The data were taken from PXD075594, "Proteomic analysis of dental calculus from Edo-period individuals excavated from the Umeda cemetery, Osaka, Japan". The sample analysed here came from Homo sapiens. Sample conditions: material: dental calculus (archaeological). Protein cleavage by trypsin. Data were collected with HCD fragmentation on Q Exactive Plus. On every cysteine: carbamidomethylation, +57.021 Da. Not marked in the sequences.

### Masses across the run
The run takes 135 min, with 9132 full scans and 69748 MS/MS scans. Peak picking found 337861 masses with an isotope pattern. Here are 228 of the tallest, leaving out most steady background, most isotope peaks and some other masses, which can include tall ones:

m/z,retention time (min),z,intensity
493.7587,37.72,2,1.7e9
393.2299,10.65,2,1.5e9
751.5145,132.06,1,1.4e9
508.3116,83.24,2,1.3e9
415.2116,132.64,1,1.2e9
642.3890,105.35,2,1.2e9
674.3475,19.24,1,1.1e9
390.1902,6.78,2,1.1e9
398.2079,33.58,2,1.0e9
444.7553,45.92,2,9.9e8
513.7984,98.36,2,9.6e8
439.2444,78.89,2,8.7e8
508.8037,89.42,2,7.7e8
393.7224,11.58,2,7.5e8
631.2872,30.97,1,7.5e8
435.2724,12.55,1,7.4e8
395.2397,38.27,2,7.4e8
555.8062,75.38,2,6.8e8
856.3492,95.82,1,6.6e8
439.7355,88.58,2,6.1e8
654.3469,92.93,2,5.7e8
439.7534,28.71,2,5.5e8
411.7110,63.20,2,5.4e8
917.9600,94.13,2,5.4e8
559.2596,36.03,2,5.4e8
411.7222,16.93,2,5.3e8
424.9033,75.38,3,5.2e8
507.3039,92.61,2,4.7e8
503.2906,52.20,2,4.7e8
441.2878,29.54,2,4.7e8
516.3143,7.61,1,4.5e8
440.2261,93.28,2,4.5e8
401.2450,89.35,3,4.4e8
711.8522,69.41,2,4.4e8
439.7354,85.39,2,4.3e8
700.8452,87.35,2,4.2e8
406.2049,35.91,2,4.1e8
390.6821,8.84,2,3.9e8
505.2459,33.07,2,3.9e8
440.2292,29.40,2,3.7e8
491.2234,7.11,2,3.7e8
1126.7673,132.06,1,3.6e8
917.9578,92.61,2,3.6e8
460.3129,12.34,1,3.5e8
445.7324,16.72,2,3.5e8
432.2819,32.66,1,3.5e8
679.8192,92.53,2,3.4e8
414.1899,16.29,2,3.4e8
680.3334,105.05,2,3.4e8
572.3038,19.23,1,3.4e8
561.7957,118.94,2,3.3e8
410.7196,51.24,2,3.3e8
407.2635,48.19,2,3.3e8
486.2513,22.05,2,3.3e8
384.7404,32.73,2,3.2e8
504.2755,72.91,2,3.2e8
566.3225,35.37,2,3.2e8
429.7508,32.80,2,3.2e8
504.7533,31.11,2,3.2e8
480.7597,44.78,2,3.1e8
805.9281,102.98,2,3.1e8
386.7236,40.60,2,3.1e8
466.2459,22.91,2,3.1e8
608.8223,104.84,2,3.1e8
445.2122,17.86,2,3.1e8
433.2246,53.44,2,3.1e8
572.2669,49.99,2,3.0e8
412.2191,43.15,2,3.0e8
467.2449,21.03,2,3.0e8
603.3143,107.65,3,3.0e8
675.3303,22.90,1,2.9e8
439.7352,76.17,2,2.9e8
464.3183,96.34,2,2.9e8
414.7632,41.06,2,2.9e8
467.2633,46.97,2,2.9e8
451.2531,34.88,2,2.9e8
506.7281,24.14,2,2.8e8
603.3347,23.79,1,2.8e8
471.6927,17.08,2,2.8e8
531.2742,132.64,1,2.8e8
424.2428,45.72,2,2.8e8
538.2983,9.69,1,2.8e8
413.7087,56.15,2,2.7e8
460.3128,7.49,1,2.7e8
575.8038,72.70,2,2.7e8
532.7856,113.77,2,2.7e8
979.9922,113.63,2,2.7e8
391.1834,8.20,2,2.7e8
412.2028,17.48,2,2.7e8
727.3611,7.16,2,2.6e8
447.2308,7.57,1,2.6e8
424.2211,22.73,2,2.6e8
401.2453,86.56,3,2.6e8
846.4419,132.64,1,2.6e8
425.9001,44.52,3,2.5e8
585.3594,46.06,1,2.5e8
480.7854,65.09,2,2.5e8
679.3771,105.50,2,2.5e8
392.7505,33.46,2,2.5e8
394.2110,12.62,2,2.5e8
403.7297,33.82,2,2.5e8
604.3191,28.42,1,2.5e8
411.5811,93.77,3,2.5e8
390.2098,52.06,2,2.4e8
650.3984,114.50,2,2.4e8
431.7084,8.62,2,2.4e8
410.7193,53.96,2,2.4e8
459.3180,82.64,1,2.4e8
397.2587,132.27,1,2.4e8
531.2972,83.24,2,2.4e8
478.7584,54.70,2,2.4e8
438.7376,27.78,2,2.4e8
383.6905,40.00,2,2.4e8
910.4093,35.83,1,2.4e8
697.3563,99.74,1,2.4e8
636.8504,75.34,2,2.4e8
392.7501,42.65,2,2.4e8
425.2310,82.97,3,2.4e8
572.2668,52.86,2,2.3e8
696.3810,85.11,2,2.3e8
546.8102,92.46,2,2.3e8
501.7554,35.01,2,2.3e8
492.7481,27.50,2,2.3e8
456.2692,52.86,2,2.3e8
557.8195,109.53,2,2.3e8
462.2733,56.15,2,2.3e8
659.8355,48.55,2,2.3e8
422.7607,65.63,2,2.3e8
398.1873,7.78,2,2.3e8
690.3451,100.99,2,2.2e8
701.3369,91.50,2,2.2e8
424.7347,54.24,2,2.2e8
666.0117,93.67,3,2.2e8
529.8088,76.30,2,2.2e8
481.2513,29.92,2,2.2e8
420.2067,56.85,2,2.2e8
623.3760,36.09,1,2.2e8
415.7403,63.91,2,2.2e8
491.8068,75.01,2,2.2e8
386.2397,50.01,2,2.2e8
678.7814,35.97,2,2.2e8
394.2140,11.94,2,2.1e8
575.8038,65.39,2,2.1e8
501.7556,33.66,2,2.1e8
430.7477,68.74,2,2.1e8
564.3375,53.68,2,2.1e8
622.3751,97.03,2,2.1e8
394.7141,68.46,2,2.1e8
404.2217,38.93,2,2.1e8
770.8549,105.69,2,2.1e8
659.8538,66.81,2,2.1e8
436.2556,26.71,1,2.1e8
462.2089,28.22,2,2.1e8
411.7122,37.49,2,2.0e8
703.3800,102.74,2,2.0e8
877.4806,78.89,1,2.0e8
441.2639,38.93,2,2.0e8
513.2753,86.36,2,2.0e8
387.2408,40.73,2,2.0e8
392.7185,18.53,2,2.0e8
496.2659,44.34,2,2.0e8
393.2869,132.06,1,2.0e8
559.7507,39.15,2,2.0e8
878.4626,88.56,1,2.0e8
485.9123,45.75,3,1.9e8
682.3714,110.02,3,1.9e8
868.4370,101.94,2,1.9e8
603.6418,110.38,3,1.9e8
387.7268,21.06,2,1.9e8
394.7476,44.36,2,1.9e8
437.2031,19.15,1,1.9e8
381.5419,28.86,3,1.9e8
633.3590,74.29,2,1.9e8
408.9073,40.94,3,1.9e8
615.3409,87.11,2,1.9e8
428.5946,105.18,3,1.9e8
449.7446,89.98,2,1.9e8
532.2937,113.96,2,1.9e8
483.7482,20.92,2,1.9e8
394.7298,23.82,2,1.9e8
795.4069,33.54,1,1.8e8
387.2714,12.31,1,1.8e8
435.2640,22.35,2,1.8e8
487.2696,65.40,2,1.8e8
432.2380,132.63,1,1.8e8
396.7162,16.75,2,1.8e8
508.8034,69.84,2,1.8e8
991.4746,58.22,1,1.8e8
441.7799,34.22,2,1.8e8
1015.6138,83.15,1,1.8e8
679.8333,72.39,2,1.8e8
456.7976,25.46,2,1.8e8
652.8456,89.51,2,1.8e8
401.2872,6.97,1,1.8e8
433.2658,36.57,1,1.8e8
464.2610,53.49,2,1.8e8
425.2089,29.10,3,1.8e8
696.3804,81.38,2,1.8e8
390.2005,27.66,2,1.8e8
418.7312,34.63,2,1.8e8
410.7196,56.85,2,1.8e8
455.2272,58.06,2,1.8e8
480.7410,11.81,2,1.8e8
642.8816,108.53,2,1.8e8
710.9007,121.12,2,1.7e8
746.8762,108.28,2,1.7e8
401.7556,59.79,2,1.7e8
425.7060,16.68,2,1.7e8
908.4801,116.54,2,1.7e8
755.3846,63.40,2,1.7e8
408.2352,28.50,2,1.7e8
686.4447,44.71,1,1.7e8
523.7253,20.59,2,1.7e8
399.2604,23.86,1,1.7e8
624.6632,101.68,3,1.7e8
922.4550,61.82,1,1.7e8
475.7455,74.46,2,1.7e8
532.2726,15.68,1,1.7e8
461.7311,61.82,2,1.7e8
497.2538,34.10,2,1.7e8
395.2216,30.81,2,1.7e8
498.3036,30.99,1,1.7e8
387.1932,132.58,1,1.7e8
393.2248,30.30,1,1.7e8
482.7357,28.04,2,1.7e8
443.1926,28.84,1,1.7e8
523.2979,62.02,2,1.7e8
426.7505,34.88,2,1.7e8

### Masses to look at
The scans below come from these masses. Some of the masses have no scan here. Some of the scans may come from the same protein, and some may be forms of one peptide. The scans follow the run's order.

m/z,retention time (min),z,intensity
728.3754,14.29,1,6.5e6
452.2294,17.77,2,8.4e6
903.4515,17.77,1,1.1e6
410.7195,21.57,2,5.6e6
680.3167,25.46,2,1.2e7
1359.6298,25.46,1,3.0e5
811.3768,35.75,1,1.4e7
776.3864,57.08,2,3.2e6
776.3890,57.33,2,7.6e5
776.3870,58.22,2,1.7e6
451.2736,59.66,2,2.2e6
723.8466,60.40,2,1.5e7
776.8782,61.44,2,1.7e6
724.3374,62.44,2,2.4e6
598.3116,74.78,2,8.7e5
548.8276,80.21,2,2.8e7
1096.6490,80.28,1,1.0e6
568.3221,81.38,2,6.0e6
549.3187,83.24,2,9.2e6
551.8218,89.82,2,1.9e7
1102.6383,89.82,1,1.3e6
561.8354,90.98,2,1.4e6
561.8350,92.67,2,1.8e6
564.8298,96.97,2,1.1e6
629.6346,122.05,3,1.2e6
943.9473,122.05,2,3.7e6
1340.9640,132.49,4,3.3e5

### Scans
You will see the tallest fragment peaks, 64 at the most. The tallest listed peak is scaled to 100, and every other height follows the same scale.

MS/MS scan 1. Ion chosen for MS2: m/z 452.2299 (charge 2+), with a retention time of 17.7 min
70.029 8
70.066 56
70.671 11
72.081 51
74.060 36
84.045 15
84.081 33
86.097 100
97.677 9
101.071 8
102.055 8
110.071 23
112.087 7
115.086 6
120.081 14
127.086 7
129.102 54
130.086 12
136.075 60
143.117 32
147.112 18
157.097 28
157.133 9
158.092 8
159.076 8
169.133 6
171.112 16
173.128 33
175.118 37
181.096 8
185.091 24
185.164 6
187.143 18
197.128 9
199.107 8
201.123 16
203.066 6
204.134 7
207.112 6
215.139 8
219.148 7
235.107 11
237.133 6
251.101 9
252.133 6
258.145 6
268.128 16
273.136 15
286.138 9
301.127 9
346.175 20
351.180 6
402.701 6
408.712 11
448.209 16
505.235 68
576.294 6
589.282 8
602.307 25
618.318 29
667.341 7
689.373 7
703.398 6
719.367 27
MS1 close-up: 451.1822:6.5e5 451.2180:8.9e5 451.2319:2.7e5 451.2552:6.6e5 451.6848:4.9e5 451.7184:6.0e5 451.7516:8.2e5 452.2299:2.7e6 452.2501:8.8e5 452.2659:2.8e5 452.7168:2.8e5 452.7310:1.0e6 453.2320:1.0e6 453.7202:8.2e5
Matched peaks:
| m/z | ion |
|---|---|
| 175.118 | y1 |
| 448.209 | y4 |
| 505.235 | y5 |
| 618.318 | y6 |
| 719.367 | y7 |
| 408.712 | y8++ |
| 185.091 | b2 |
| 286.138 | b3 |
| 158.092 | y1-NH3 |
| 351.180 | y7-H2O++ |
| 268.128 | b3-H2O |
| 157.097 | a2 |
| 258.145 | a3 |
| 70.066 | imm(P) |
| 74.060 | imm(T) |
| 86.097 | imm(L/I) |
| 112.087 | imm(R-NH3) |
Interpretation: SPTLGASN[Deamidated]R (98%)

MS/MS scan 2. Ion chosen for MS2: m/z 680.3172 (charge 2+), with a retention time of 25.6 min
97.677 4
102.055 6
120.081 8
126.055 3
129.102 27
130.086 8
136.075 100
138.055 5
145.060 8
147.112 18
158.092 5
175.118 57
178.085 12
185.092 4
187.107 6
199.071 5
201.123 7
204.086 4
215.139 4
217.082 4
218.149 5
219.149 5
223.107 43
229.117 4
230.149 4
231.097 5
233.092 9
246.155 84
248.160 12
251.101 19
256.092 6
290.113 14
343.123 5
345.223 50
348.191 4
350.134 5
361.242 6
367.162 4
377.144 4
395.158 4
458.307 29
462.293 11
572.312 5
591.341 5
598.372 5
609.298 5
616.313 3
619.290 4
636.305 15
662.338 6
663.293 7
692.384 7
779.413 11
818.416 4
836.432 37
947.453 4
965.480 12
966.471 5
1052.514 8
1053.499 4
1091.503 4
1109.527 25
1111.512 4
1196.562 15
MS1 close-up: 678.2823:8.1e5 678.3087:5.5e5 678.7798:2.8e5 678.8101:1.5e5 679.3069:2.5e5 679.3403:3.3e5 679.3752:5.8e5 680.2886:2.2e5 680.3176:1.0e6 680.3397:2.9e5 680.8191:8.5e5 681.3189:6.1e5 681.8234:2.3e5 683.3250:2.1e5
Matched peaks:
| m/z | ion |
|---|---|
| 147.112 | y1 |
| 248.160 | y2 |
| 361.242 | y3 |
| 462.293 | y4 |
| 591.341 | y5 |
| 692.384 | y6 |
| 779.413 | y7 |
| 836.432 | y8 |
| 965.480 | y9 |
| 1052.514 | y10 |
| 1109.527 | y11 |
| 1196.562 | y12 |
| 251.101 | b2 |
| 395.158 | b4 |
| 129.102 | y1-H2O |
| 130.086 | y1-NH3 |
| 230.149 | y2-H2O |
| 818.416 | y8-H2O |
| 947.453 | y9-H2O |
| 1091.503 | y11-H2O |
| 233.092 | b2-H2O |
| 290.113 | b3-H2O |
| 377.144 | b4-H2O |
| 223.107 | a2 |
| 367.162 | a4 |
| 145.060 | int(SG) |
| 199.071 | int(SE-H2O) |
| 215.139 | int(TL) |
| 217.082 | int(SE) |
| 231.097 | int(TQ[Deamidated]) |
| 102.055 | imm(E) |
| 136.075 | imm(Y) |
Interpretation: YSGSEGSTQ[Deamidated]TLTK (99%)

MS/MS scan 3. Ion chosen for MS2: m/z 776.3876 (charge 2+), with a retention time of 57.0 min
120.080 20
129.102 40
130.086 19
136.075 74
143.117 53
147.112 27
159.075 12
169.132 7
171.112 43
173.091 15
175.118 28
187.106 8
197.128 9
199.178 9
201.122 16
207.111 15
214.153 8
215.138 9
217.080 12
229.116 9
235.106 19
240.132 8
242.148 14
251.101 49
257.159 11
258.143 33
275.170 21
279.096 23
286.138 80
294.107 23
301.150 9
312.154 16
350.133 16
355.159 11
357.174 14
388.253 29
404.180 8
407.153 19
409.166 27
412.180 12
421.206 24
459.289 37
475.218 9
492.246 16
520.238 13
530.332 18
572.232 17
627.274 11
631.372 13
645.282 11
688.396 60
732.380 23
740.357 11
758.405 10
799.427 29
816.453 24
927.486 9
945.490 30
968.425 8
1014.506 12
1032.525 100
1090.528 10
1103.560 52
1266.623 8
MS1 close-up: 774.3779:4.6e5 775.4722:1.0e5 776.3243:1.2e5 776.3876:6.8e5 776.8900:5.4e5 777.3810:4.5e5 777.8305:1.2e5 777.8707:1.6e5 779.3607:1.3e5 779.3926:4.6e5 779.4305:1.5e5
Matched peaks:
| m/z | ion |
|---|---|
| 147.112 | y1 |
| 275.170 | y2 |
| 388.253 | y3 |
| 459.289 | y4 |
| 530.332 | y5 |
| 631.372 | y6 |
| 688.396 | y7 |
| 816.453 | y8 |
| 945.490 | y9 |
| 1032.525 | y10 |
| 1103.560 | y11 |
| 1266.623 | y12 |
| 171.112 | b2 |
| 286.138 | b3 |
| 520.238 | b5 |
| 129.102 | y1-H2O |
| 130.086 | y1-NH3 |
| 257.159 | y2-H2O |
| 799.427 | y8-NH3 |
| 927.486 | y9-H2O |
| 1014.506 | y10-H2O |
| 143.117 | a2 |
| 258.143 | a3 |
| 492.246 | a5 |
| 159.075 | int(AS) |
| 173.091 | int(TA) |
| 201.122 | int(LD-CO) |
| 207.111 | int(YA-CO) |
| 214.153 | int(LQ-CO) |
| 217.080 | int(SQ[Deamidated]) |
| 229.116 | int(LD) |
| 235.106 | int(YA) |
| 242.148 | int(LQ) |
| 251.101 | int(DY-CO) |
| 279.096 | int(DY) |
| 301.150 | int(GTAA) |
| 350.133 | int(DYA) |
| 136.075 | imm(Y) |
Interpretation: GLDYASQ[Deamidated]QGTAALQK (99%)

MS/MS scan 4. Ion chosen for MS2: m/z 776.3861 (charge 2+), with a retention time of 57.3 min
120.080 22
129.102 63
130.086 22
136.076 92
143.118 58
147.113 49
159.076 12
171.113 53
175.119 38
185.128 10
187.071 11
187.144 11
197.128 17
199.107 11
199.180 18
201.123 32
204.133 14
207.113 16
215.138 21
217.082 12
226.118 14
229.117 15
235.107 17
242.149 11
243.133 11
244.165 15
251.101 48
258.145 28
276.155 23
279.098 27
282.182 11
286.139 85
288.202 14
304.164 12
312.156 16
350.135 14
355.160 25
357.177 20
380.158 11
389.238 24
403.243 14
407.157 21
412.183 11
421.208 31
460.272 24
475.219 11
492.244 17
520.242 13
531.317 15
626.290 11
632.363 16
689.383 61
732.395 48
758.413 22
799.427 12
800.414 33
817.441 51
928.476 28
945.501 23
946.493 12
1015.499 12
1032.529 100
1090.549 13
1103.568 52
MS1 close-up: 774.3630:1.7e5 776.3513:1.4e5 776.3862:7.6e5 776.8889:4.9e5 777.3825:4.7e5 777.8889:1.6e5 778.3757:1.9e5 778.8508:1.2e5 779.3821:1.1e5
The same precursor as scan 3 and at about the same time. A modification may sit on another residue here, which would move the fragments between the two sites. Recurring here: that scan's b2, b3, b5, y1, y9, y10 and y11.
Matched peaks:
| m/z | ion |
|---|---|
| 147.113 | y1 |
| 276.155 | y2 |
| 389.238 | y3 |
| 460.272 | y4 |
| 531.317 | y5 |
| 632.363 | y6 |
| 689.383 | y7 |
| 817.441 | y8 |
| 945.501 | y9 |
| 1032.529 | y10 |
| 1103.568 | y11 |
| 171.113 | b2 |
| 286.139 | b3 |
| 520.242 | b5 |
| 129.102 | y1-H2O |
| 130.086 | y1-NH3 |
| 799.427 | y8-H2O |
| 800.414 | y8-NH3 |
| 928.476 | y9-NH3 |
| 1015.499 | y10-NH3 |
| 143.118 | a2 |
| 258.145 | a3 |
| 492.244 | a5 |
| 159.076 | int(AS) |
| 185.128 | int(AL) |
| 201.123 | int(LD-CO) |
| 207.113 | int(YA-CO) |
| 215.138 | int(LQ[Deamidated]-CO) |
| 229.117 | int(LD) |
| 235.107 | int(YA) |
| 243.133 | int(LQ[Deamidated]) |
| 251.101 | int(DY-CO) |
| 279.098 | int(DY) |
| 350.135 | int(DYA) |
| 136.076 | imm(Y) |
Interpretation: GLDYASQQGTAALQ[Deamidated]K (99%)

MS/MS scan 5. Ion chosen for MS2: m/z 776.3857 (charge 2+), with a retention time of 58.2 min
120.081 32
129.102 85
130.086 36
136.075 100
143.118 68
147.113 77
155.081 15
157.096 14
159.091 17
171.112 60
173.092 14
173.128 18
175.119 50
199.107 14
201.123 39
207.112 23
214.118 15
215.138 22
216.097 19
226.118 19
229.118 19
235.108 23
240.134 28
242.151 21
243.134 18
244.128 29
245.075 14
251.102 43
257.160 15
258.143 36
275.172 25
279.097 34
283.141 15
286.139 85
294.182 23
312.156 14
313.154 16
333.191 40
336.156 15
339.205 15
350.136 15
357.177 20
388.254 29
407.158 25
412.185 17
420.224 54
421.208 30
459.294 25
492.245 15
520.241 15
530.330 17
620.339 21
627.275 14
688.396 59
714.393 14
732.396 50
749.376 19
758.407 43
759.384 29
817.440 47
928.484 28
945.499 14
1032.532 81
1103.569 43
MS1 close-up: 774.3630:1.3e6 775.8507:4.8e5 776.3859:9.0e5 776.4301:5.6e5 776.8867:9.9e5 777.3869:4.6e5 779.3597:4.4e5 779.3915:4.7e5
Same precursor as scan 4. A modification may sit on another residue here, which would move the fragments between the two sites. Recurring here: scan 4's b2, b3, b5, y1, y8, y9, y10 and y11.
Matched peaks:
| m/z | ion |
|---|---|
| 147.113 | y1 |
| 275.172 | y2 |
| 388.254 | y3 |
| 459.294 | y4 |
| 530.330 | y5 |
| 688.396 | y7 |
| 817.440 | y8 |
| 945.499 | y9 |
| 1032.532 | y10 |
| 1103.569 | y11 |
| 171.112 | b2 |
| 286.139 | b3 |
| 520.241 | b5 |
| 129.102 | y1-H2O |
| 130.086 | y1-NH3 |
| 257.160 | y2-H2O |
| 143.118 | a2 |
| 258.143 | a3 |
| 492.245 | a5 |
| 155.081 | int(TA-H2O) |
| 173.092 | int(TA) |
| 201.123 | int(LD-CO) |
| 207.112 | int(YA-CO) |
| 216.097 | int(SQ) |
| 226.118 | int(TAA-H2O) |
| 229.118 | int(LD) |
| 235.108 | int(YA) |
| 242.151 | int(LQ) |
| 244.128 | int(TAA) |
| 251.102 | int(DY-CO) |
| 279.097 | int(DY) |
| 350.136 | int(DYA) |
| 136.075 | imm(Y) |
Interpretation: GLDYASQQ[Deamidated]GTAALQK (99%)

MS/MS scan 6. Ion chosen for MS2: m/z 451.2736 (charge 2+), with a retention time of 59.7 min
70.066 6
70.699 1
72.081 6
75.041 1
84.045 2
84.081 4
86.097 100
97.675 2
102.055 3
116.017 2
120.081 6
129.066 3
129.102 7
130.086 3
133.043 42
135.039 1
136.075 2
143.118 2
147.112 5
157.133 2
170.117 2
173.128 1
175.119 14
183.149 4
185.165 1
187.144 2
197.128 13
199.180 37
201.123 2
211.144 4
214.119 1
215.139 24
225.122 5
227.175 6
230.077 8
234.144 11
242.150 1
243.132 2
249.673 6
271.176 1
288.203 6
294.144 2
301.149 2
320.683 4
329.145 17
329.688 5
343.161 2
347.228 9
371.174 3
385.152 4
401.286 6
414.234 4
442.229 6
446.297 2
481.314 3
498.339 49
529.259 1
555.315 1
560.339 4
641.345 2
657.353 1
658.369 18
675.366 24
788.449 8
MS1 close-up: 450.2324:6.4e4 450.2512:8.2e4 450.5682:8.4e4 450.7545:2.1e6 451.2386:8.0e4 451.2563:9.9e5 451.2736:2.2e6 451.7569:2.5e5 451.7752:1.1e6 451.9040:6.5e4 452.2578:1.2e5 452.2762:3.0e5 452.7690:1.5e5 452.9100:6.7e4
Matched peaks:
| m/z | ion |
|---|---|
| 147.112 | y1 |
| 234.144 | y2 |
| 347.228 | y3 |
| 446.297 | y4 |
| 560.339 | y5 |
| 675.366 | y6 |
| 788.449 | y7 |
| 227.175 | b2 |
| 555.315 | b5 |
| 129.102 | y1-H2O |
| 130.086 | y1-NH3 |
| 215.139 | y4-NH3++ |
| 657.353 | y6-H2O |
| 199.180 | a2 |
| 173.128 | int(IS-CO) |
| 201.123 | int(IS) |
| 214.119 | int(NV) |
| 230.077 | int(N[Deamidated]N) |
| 329.145 | int(N[Deamidated]NV) |
| 343.161 | int(LN[Deamidated]N) |
| 414.234 | int(NVIS) |
| 442.229 | int(LN[Deamidated]NV) |
| 72.081 | imm(V) |
| 84.081 | imm(K-NH3) |
| 86.097 | imm(L/I) |
Interpretation: LLN[Deamidated]NVISK (98%)

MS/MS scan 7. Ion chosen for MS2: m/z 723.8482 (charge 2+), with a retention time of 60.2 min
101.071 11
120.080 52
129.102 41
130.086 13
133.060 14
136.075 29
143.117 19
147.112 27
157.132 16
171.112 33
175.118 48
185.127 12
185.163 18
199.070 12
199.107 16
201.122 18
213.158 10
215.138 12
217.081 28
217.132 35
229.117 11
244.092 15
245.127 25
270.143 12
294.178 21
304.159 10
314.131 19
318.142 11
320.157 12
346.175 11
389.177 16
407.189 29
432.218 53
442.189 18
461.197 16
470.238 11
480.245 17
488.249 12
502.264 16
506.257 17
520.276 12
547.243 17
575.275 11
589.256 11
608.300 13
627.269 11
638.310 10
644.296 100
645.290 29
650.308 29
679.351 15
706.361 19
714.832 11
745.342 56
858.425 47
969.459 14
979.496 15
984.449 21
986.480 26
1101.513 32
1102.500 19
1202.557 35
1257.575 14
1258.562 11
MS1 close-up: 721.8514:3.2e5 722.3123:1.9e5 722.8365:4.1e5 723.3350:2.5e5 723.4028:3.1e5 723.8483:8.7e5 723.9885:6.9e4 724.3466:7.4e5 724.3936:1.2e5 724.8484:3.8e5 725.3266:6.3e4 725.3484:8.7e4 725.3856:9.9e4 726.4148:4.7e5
Matched peaks:
| m/z | ion |
|---|---|
| 175.118 | y1 |
| 304.159 | y2 |
| 432.218 | y3 |
| 547.243 | y4 |
| 644.296 | y5 |
| 745.342 | y6 |
| 858.425 | y7 |
| 986.480 | y8 |
| 1101.513 | y9 |
| 1202.557 | y10 |
| 650.308 | y11++ |
| 245.127 | b2 |
| 346.175 | b3 |
| 461.197 | b4 |
| 589.256 | b5 |
| 627.269 | y5-NH3 |
| 969.459 | y8-NH3 |
| 217.132 | a2 |
| 714.832 | parent-H2O++ |
| 171.112 | int(PT-CO) |
| 199.070 | int(TD-H2O) |
| 199.107 | int(PT) |
| 215.138 | int(LT) |
| 217.081 | int(TD) |
| 244.092 | int(DQ) |
| 314.131 | int(PTD) |
| 442.189 | int(PTDQ) |
| 101.071 | imm(Q) |
| 120.080 | imm(F) |
Interpretation: FPTDQLTPDQER (99%)

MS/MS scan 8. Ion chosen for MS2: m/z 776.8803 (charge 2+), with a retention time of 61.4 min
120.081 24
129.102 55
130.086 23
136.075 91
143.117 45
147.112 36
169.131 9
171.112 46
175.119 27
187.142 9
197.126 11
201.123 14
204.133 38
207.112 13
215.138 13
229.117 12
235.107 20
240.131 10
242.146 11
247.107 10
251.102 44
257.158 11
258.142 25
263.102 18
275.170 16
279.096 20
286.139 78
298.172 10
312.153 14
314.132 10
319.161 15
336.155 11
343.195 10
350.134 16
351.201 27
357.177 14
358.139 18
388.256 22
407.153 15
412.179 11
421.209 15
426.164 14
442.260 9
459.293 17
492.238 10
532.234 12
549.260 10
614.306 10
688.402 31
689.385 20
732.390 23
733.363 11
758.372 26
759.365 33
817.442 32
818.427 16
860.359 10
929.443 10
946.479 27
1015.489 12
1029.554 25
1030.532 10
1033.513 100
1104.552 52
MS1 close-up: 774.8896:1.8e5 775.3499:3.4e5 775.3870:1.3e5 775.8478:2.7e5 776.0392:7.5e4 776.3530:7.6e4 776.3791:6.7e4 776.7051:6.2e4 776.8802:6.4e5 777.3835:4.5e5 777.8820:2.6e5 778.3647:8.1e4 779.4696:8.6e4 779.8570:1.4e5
Against scan 3, the neutral mass is about 0.99 Da heavier. The peaks in common include that scan's b2, b3, y1, y2, y3, y4 and y7. Shifted by that mass: that scan's y8 to 817.442, y9 to 946.479, y10 to 1033.513, y11 to 1104.552.
Matched peaks:
| m/z | ion |
|---|---|
| 147.112 | y1 |
| 275.170 | y2 |
| 388.256 | y3 |
| 459.293 | y4 |
| 688.402 | y7 |
| 817.442 | y8 |
| 946.479 | y9 |
| 1033.513 | y10 |
| 1104.552 | y11 |
| 171.112 | b2 |
| 286.139 | b3 |
| 129.102 | y1-H2O |
| 130.086 | y1-NH3 |
| 257.158 | y2-H2O |
| 442.260 | y4-NH3 |
| 929.443 | y9-NH3 |
| 1015.489 | y10-H2O |
| 143.117 | a2 |
| 258.142 | a3 |
| 201.123 | int(LD-CO) |
| 207.112 | int(YA-CO) |
| 229.117 | int(LD) |
| 235.107 | int(YA) |
| 251.102 | int(DY-CO) |
| 279.096 | int(DY) |
| 350.134 | int(DYA) |
| 136.075 | imm(Y) |
Interpretation: GLDYASQ[Deamidated]Q[Deamidated]GTAALQK (90%)

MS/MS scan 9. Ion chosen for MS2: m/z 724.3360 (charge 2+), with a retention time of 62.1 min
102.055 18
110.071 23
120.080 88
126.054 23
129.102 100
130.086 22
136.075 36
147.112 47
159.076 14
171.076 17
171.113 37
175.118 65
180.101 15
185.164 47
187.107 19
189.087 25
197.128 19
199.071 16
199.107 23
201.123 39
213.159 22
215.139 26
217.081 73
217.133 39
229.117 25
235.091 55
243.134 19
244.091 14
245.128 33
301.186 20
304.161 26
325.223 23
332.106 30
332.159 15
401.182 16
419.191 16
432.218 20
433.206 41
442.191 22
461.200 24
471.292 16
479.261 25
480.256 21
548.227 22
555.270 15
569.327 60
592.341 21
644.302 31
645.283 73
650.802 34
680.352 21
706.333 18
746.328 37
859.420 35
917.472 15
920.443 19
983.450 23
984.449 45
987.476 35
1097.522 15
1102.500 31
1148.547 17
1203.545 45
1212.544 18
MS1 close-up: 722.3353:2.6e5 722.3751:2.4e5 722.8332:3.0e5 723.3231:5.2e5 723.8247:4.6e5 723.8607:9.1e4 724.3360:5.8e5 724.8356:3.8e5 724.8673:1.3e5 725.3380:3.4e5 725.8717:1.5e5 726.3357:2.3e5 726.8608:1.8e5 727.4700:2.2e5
Against scan 7, this peptide measures about 0.98 Da heavier. Recurring here: that scan's b2, b4, y1 and y2. Shifted by that mass: that scan's y4 to 548.227, y5 to 645.283, y6 to 746.328, y7 to 859.420, y8 to 987.476.
Matched peaks:
| m/z | ion |
|---|---|
| 175.118 | y1 |
| 304.161 | y2 |
| 433.206 | y3 |
| 548.227 | y4 |
| 645.283 | y5 |
| 746.328 | y6 |
| 859.420 | y7 |
| 987.476 | y8 |
| 1102.500 | y9 |
| 1203.545 | y10 |
| 650.802 | y11++ |
| 245.128 | b2 |
| 461.200 | b4 |
| 217.133 | a2 |
| 442.191 | int(PTDQ) |
| 102.055 | imm(E) |
| 120.080 | imm(F) |
Interpretation: FPTDQLTPDQ[Deamidated]ER (95%)

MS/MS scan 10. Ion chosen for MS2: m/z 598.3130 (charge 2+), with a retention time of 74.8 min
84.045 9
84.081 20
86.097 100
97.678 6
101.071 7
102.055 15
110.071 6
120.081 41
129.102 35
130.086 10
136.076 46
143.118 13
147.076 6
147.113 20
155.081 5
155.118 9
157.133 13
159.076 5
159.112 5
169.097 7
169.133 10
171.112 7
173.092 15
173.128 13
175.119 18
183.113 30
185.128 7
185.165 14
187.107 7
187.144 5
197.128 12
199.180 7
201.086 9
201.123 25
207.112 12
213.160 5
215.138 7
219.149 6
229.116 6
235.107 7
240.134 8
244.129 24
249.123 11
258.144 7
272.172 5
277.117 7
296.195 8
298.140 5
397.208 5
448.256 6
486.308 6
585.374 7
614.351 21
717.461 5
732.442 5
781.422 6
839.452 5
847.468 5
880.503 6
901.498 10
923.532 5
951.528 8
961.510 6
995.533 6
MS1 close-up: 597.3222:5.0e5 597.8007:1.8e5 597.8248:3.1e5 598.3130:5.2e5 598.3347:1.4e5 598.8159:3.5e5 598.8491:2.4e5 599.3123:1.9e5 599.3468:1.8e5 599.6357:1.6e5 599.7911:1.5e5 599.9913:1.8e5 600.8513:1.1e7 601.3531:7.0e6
Matched peaks: none
Interpretation: no peptide assigned

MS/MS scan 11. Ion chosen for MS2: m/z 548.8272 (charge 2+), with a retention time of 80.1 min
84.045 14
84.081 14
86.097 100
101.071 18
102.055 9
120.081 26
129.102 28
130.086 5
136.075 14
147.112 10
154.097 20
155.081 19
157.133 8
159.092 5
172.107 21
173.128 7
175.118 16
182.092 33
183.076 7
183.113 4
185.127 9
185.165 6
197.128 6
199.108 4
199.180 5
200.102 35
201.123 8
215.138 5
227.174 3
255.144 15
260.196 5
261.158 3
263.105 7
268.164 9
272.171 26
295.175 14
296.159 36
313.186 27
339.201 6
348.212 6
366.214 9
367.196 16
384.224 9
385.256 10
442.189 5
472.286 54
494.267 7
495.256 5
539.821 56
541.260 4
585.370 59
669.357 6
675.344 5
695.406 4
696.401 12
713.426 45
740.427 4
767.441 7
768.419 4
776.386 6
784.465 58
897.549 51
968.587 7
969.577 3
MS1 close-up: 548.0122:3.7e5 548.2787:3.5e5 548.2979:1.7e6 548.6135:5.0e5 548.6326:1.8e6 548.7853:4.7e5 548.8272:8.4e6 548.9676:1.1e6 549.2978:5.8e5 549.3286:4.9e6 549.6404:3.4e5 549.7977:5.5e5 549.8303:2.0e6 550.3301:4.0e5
Matched peaks:
| m/z | ion |
|---|---|
| 175.118 | y1 |
| 272.171 | y2 |
| 385.256 | y3 |
| 472.286 | y4 |
| 585.370 | y5 |
| 713.426 | y6 |
| 784.465 | y7 |
| 897.549 | y8 |
| 968.587 | y9 |
| 200.102 | b2 |
| 313.186 | b3 |
| 384.224 | b4 |
| 255.144 | y2-NH3 |
| 696.401 | y6-NH3 |
| 348.212 | y6-H2O++ |
| 767.441 | y7-NH3 |
| 182.092 | b2-H2O |
| 183.076 | b2-NH3 |
| 295.175 | b3-H2O |
| 296.159 | b3-NH3 |
| 366.214 | b4-H2O |
| 367.196 | b4-NH3 |
| 494.267 | b5-H2O |
| 495.256 | b5-NH3 |
| 101.071 | a1 |
| 172.107 | a2 |
| 539.821 | parent-H2O++ |
| 157.133 | int(AL-CO) |
| 173.128 | int(IS-CO) |
| 183.113 | int(IS-H2O) |
| 185.127 | int(AL) |
| 201.123 | int(IS) |
| 84.045 | imm(Q-NH3) |
| 86.097 | imm(L/I) |
Interpretation: QALAQISLPR (99%)

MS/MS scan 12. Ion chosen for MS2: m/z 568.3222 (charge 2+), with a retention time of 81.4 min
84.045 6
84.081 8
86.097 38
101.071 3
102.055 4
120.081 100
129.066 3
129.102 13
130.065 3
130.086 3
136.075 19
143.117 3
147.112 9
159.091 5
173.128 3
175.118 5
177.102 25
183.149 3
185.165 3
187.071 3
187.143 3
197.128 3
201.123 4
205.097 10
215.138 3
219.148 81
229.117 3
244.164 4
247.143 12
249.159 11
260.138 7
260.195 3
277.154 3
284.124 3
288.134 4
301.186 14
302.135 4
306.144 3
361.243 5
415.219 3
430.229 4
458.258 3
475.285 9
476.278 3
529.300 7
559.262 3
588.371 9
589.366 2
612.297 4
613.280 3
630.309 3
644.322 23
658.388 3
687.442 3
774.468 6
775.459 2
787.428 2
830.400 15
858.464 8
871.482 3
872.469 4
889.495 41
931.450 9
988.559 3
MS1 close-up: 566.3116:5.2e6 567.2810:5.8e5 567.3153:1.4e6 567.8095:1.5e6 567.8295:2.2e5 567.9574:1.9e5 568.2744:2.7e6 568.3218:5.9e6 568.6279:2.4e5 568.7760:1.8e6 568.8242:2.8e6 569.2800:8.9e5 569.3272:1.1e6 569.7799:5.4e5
Matched peaks:
| m/z | ion |
|---|---|
| 147.112 | y1 |
| 260.195 | y2 |
| 361.243 | y3 |
| 475.285 | y4 |
| 588.371 | y5 |
| 687.442 | y6 |
| 774.468 | y7 |
| 889.495 | y8 |
| 988.559 | y9 |
| 247.143 | b2 |
| 129.102 | y1-H2O |
| 130.086 | y1-NH3 |
| 458.258 | y4-NH3 |
| 871.482 | y8-H2O |
| 872.469 | y8-NH3 |
| 644.322 | b6-NH3 |
| 219.148 | a2 |
| 187.143 | int(TL-CO) |
| 197.128 | int(TL-H2O) |
| 215.138 | int(TL) |
| 284.124 | int(VN[Deamidated]S-H2O) |
| 302.135 | int(VN[Deamidated]S) |
| 415.219 | int(N[Deamidated]SVI) |
| 84.081 | imm(K-NH3) |
| 86.097 | imm(L/I) |
| 120.081 | imm(F) |
Interpretation: FVN[Deamidated]SVINTLK (99%)

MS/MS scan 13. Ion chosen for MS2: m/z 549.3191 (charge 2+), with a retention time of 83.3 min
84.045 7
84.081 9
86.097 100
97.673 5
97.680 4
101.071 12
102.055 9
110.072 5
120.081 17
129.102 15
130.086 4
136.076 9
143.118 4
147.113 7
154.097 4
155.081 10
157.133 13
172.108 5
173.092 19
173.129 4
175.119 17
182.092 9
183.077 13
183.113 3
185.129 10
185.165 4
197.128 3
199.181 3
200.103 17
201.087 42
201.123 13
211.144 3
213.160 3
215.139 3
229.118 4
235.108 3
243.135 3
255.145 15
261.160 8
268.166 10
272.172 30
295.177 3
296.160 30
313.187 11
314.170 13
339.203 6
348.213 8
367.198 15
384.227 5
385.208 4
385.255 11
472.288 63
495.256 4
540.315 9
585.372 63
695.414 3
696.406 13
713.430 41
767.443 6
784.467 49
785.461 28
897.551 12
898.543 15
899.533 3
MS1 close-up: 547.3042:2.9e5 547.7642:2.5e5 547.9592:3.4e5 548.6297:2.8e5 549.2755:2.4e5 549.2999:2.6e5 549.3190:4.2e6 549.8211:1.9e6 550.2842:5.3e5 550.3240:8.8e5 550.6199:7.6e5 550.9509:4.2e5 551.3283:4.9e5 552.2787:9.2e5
Compared with scan 11, the neutral mass is about 0.98 Da heavier. Shared peaks include that scan's y1, y2, y3, y4, y5, y6, y7 and y8. Moved by the same mass: that scan's b2 to 201.087, b3 to 314.170, b4 to 385.208.
Matched peaks:
| m/z | ion |
|---|---|
| 175.119 | y1 |
| 272.172 | y2 |
| 385.255 | y3 |
| 472.288 | y4 |
| 585.372 | y5 |
| 713.430 | y6 |
| 784.467 | y7 |
| 897.551 | y8 |
| 201.087 | b2 |
| 314.170 | b3 |
| 385.208 | b4 |
| 255.145 | y2-NH3 |
| 695.414 | y6-H2O |
| 696.406 | y6-NH3 |
| 348.213 | y6-H2O++ |
| 767.443 | y7-NH3 |
| 384.227 | y7-NH3++ |
| 183.077 | b2-H2O |
| 296.160 | b3-H2O |
| 367.198 | b4-H2O |
| 495.256 | b5-H2O |
| 102.055 | a1 |
| 173.092 | a2 |
| 540.315 | parent-H2O++ |
| 157.133 | int(AL-CO) |
| 172.108 | int(AQ-CO) |
| 173.129 | int(IS-CO) |
| 183.113 | int(IS-H2O) |
| 185.129 | int(AL) |
| 200.103 | int(AQ) |
| 201.123 | int(IS) |
| 211.144 | int(LP) |
| 313.187 | int(LAQ) |
| 84.045 | imm(Q-NH3) |
| 86.097 | imm(L/I) |
| 101.071 | imm(Q) |
Interpretation: Q[Deamidated]ALAQISLPR (98%)

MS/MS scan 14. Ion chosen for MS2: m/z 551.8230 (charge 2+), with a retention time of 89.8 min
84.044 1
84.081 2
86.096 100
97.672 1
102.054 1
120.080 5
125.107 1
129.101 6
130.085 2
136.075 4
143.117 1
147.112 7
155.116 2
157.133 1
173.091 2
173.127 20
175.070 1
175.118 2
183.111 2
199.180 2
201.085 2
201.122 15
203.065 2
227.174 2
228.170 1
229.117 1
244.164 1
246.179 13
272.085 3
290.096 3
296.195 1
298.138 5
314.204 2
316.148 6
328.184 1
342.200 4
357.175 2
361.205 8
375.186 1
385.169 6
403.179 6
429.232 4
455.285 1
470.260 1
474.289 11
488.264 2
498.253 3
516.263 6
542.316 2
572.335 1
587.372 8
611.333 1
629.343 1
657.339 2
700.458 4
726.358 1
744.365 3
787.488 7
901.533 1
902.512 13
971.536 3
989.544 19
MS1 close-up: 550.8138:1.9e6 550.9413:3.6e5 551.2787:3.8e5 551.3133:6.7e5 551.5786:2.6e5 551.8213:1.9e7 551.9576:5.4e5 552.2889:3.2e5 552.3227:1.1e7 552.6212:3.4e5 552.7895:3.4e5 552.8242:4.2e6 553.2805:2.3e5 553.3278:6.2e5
Matched peaks:
| m/z | ion |
|---|---|
| 147.112 | y1 |
| 246.179 | y2 |
| 361.205 | y3 |
| 474.289 | y4 |
| 587.372 | y5 |
| 700.458 | y6 |
| 787.488 | y7 |
| 902.512 | y8 |
| 989.544 | y9 |
| 201.122 | b2 |
| 316.148 | b3 |
| 403.179 | b4 |
| 516.263 | b5 |
| 629.343 | b6 |
| 129.101 | y1-H2O |
| 130.085 | y1-NH3 |
| 228.170 | y2-H2O |
| 971.536 | y9-H2O |
| 183.111 | b2-H2O |
| 298.138 | b3-H2O |
| 385.169 | b4-H2O |
| 498.253 | b5-H2O |
| 611.333 | b6-H2O |
| 173.127 | a2 |
| 375.186 | a4 |
| 488.264 | a5 |
| 175.070 | int(SN[Deamidated]-CO) |
| 199.180 | int(LI-CO) |
| 203.065 | int(SN[Deamidated]) |
| 227.174 | int(LI) |
| 229.117 | int(LD) |
| 272.085 | int(SN[Deamidated]S-H2O) |
| 290.096 | int(SN[Deamidated]S) |
| 296.195 | int(SLI-H2O) |
| 314.204 | int(SLI) |
| 328.184 | int(LDV) |
| 342.200 | int(ILD) |
| 429.232 | int(N[Deamidated]SLI) |
| 455.285 | int(LILD) |
| 84.081 | imm(K-NH3) |
| 86.096 | imm(L/I) |
Interpretation: ISN[Deamidated]SLILDVK (99%)

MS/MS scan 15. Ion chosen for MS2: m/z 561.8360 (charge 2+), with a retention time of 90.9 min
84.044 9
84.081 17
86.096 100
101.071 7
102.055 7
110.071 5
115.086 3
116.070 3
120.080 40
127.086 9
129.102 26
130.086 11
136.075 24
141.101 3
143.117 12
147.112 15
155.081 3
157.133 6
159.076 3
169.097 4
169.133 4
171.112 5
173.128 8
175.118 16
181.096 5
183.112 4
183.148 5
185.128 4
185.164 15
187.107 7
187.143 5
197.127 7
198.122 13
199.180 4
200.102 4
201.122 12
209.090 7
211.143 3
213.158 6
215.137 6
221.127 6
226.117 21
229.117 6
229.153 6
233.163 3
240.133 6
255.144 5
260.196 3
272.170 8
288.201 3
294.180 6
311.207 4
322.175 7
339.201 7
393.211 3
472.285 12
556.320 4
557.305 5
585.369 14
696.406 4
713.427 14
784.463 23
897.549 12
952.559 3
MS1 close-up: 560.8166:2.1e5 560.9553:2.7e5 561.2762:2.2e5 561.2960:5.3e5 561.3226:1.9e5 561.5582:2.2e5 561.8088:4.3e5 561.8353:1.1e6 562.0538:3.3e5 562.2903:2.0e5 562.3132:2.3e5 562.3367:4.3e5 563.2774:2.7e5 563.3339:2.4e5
Compared with scan 11, this peptide measures about 26.02 Da heavier. The peaks in common include scan 11's y1, y2, y4, y5, y6, y7 and y8. Moved by the same mass: that scan's b2 to 226.117, b3 to 339.201.
Matched peaks:
| m/z | ion |
|---|---|
| 175.118 | y1 |
| 272.170 | y2 |
| 472.285 | y4 |
| 585.369 | y5 |
| 713.427 | y6 |
| 784.463 | y7 |
| 897.549 | y8 |
| 155.081 | b1 |
| 226.117 | b2 |
| 339.201 | b3 |
| 255.144 | y2-NH3 |
| 696.406 | y6-NH3 |
| 209.090 | b2-NH3 |
| 322.175 | b3-NH3 |
| 393.211 | b4-NH3 |
| 127.086 | a1 |
| 198.122 | a2 |
| 311.207 | a3 |
| 157.133 | int(AL-CO) |
| 173.128 | int(IS-CO) |
| 183.112 | int(IS-H2O) |
| 183.148 | int(LP-CO) |
| 185.128 | int(AL) |
| 200.102 | int(AQ) |
| 201.122 | int(IS) |
| 211.143 | int(LP) |
| 84.044 | imm(Q-NH3) |
| 86.096 | imm(L/I) |
| 101.071 | imm(Q) |
Interpretation: [Delta:H(2)C(2)]-QALAQISLPR (85%)

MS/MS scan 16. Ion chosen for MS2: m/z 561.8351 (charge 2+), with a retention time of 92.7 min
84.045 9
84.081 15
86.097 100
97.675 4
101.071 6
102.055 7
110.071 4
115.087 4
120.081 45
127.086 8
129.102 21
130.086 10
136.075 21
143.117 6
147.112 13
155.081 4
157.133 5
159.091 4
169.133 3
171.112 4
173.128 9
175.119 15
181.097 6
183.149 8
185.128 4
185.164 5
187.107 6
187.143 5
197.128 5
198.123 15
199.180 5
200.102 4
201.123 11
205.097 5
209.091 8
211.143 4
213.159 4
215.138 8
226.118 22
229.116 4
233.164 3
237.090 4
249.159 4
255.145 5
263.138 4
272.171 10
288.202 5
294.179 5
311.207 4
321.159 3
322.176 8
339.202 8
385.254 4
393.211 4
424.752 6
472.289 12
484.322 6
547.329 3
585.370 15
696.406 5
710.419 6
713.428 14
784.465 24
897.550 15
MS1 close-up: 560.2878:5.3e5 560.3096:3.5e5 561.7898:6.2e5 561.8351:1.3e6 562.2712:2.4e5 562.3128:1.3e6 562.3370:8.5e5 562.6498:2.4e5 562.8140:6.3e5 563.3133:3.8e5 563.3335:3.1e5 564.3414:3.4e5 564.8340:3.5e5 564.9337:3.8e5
Same precursor as scan 15, but 2 min later. Shared peaks include scan 15's b3, y1, y2, y4, y5, y6, y7 and y8.
Matched peaks:
| m/z | ion |
|---|---|
| 175.119 | y1 |
| 272.171 | y2 |
| 385.254 | y3 |
| 472.289 | y4 |
| 585.370 | y5 |
| 713.428 | y6 |
| 784.465 | y7 |
| 897.550 | y8 |
| 155.081 | b1 |
| 226.118 | b2 |
| 339.202 | b3 |
| 255.145 | y2-NH3 |
| 696.406 | y6-NH3 |
| 209.091 | b2-NH3 |
| 322.176 | b3-NH3 |
| 393.211 | b4-NH3 |
| 127.086 | a1 |
| 198.123 | a2 |
| 311.207 | a3 |
| 157.133 | int(AL-CO) |
| 173.128 | int(IS-CO) |
| 183.149 | int(LP-CO) |
| 185.128 | int(AL) |
| 200.102 | int(AQ) |
| 201.123 | int(IS) |
| 211.143 | int(LP) |
| 84.045 | imm(Q-NH3) |
| 86.097 | imm(L/I) |
| 101.071 | imm(Q) |
Interpretation: [Delta:H(2)C(2)]-QALAQISLPR (85%)

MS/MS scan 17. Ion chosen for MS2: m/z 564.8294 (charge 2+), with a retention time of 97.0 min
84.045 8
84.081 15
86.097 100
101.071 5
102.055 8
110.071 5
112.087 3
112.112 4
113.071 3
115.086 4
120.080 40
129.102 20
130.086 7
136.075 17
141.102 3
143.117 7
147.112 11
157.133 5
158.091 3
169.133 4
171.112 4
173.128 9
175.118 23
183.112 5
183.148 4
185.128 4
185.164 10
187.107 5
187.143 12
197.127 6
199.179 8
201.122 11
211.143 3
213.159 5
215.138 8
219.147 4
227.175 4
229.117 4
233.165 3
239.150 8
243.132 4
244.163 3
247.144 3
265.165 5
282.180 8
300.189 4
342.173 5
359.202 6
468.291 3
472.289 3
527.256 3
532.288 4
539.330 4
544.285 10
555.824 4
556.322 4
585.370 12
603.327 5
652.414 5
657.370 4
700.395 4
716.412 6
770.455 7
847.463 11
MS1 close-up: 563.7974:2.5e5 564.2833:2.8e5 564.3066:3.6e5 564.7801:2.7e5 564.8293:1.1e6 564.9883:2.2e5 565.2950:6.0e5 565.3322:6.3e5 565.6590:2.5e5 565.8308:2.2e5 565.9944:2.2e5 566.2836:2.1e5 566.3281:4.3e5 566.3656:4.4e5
Matched peaks:
| m/z | ion |
|---|---|
| 175.118 | y1 |
| 359.202 | y3 |
| 472.289 | y4 |
| 585.370 | y5 |
| 700.395 | y6 |
| 847.463 | y7 |
| 544.285 | b4 |
| 657.370 | b5 |
| 770.455 | b6 |
| 158.091 | y1-NH3 |
| 342.173 | y3-NH3 |
| 265.165 | b2-NH3 |
| 527.256 | b4-NH3 |
| 555.824 | parent-H2O++ |
| 183.148 | int(LP-CO) |
| 199.179 | int(IL-CO) |
| 201.122 | int(DI-CO) |
| 211.143 | int(LP) |
| 227.175 | int(IL) |
| 229.117 | int(DI) |
| 532.288 | int(RFDI) |
| 86.097 | imm(L/I) |
| 112.087 | imm(R-NH3) |
| 120.080 | imm(F) |
| 556.322 | parent-H2O++ isotope |
Interpretation: [Delta:H(2)C(2)]-VRFDILPSR (80%)

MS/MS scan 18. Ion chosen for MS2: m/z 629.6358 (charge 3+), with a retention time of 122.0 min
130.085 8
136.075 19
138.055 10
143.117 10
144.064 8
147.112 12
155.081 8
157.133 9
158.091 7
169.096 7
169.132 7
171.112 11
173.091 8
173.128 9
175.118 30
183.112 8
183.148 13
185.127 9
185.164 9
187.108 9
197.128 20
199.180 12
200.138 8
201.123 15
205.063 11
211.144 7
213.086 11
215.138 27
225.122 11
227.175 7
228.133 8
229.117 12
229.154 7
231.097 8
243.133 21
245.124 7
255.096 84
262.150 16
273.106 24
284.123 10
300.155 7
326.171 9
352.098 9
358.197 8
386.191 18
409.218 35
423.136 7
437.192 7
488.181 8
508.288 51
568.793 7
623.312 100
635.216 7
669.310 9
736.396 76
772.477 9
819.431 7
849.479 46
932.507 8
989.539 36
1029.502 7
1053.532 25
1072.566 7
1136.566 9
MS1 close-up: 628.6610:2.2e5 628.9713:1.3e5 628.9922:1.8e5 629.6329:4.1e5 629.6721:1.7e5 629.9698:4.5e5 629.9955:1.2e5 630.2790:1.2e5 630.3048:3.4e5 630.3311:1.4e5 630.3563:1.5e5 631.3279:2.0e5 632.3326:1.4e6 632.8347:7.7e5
Matched peaks:
| m/z | ion |
|---|---|
| 175.118 | y1 |
| 262.150 | y2 |
| 409.218 | y3 |
| 508.288 | y4 |
| 623.312 | y5 |
| 736.396 | y6 |
| 849.479 | y7 |
| 1053.532 | y9 |
| 144.064 | b1 |
| 273.106 | b2 |
| 386.191 | b3 |
| 158.091 | y1-NH3 |
| 245.124 | y2-NH3 |
| 989.539 | y9-CH4SO |
| 1136.566 | y10-CH4SO |
| 255.096 | b2-H2O |
| 669.310 | b6-H2O |
| 358.197 | a3 |
| 155.081 | int(TA-H2O) |
| 173.091 | int(TA) |
| 199.180 | int(II-CO) |
| 201.123 | int(ID-CO) |
| 205.063 | int(M[Oxidation]G) |
| 213.086 | int(ET-H2O) |
| 215.138 | int(EL-CO) |
| 225.122 | int(EL-H2O) |
| 227.175 | int(II) |
| 229.117 | int(ID) |
| 231.097 | int(ET) |
| 243.133 | int(EL) |
| 352.098 | int(M[Oxidation]GM[Oxidation]) |
| 423.136 | int(AM[Oxidation]GM[Oxidation]) |
Interpretation: [Acetyl]-TELETAM[Oxidation]GM[Oxidation]IIDVFSR (99%)

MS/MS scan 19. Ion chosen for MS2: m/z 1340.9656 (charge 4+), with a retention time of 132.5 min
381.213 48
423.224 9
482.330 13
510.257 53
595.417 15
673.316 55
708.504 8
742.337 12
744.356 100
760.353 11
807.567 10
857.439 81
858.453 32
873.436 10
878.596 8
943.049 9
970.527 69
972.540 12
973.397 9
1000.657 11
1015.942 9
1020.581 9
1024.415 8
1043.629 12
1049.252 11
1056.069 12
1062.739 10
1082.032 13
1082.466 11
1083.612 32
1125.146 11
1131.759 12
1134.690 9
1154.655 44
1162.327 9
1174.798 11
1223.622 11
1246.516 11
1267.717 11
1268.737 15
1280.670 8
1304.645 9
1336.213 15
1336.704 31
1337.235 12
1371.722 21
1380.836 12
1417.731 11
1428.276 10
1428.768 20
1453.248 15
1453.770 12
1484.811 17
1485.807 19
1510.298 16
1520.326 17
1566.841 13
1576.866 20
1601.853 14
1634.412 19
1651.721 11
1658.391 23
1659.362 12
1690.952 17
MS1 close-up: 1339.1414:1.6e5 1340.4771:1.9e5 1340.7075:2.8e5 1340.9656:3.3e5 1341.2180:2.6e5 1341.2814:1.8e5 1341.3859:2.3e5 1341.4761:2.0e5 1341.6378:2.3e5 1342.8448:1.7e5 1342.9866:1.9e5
Matched peaks: none
Interpretation: not identified

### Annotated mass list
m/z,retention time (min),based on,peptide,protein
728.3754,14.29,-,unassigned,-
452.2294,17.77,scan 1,SPTLGASN[Deamidated]R,MPO
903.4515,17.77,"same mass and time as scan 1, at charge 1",SPTLGASN[Deamidated]R,MPO
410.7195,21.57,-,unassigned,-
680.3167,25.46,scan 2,YSGSEGSTQ[Deamidated]TLTK,S100P
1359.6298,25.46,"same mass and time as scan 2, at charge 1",YSGSEGSTQ[Deamidated]TLTK,S100P
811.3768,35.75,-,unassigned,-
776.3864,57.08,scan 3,GLDYASQ[Deamidated]QGTAALQK,BPI
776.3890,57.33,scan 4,GLDYASQQGTAALQ[Deamidated]K,BPI
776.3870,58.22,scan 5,GLDYASQQ[Deamidated]GTAALQK,BPI
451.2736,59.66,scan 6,LLN[Deamidated]NVISK,BPIFA2
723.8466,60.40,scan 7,FPTDQLTPDQER,MPO
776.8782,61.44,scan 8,GLDYASQ[Deamidated]Q[Deamidated]GTAALQK,BPI
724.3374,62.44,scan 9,FPTDQLTPDQ[Deamidated]ER,MPO
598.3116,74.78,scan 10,unassigned,-
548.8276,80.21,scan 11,QALAQISLPR,MPO
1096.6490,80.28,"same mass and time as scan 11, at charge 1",QALAQISLPR,MPO
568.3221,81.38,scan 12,FVN[Deamidated]SVINTLK,BPIFA2
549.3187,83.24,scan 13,Q[Deamidated]ALAQISLPR,MPO
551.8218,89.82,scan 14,ISN[Deamidated]SLILDVK,BPIFA2
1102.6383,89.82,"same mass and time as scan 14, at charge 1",ISN[Deamidated]SLILDVK,BPIFA2
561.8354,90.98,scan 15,[Delta:H(2)C(2)]-QALAQISLPR,MPO
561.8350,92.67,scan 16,[Delta:H(2)C(2)]-QALAQISLPR,MPO
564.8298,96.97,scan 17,[Delta:H(2)C(2)]-VRFDILPSR (uncertain),"TGM3, if the peptide is right"
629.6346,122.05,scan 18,[Acetyl]-TELETAM[Oxidation]GM[Oxidation]IIDVFSR,S100P
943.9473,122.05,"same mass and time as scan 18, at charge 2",[Acetyl]-TELETAM[Oxidation]GM[Oxidation]IIDVFSR,S100P
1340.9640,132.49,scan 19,unassigned,-

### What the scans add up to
- Scans 1, 7, 9, 11, 13, 15 and 16: 3 peptides of Myeloperoxidase (MPO, P05164). These scans cover residues 185-193, 237-248 and 692-701 of its 745 residues.
- Scans 2 and 18: 2 peptides of Protein S100-P (S100P, P25815). These scans cover residues 2-30 of its 95 residues.
- Scans 6, 12 and 14: 3 peptides of BPI fold-containing family A member 2 (BPIFA2, Q96DR5). These scans cover residues 84-91, 104-113 and 196-205 of its 249 residues.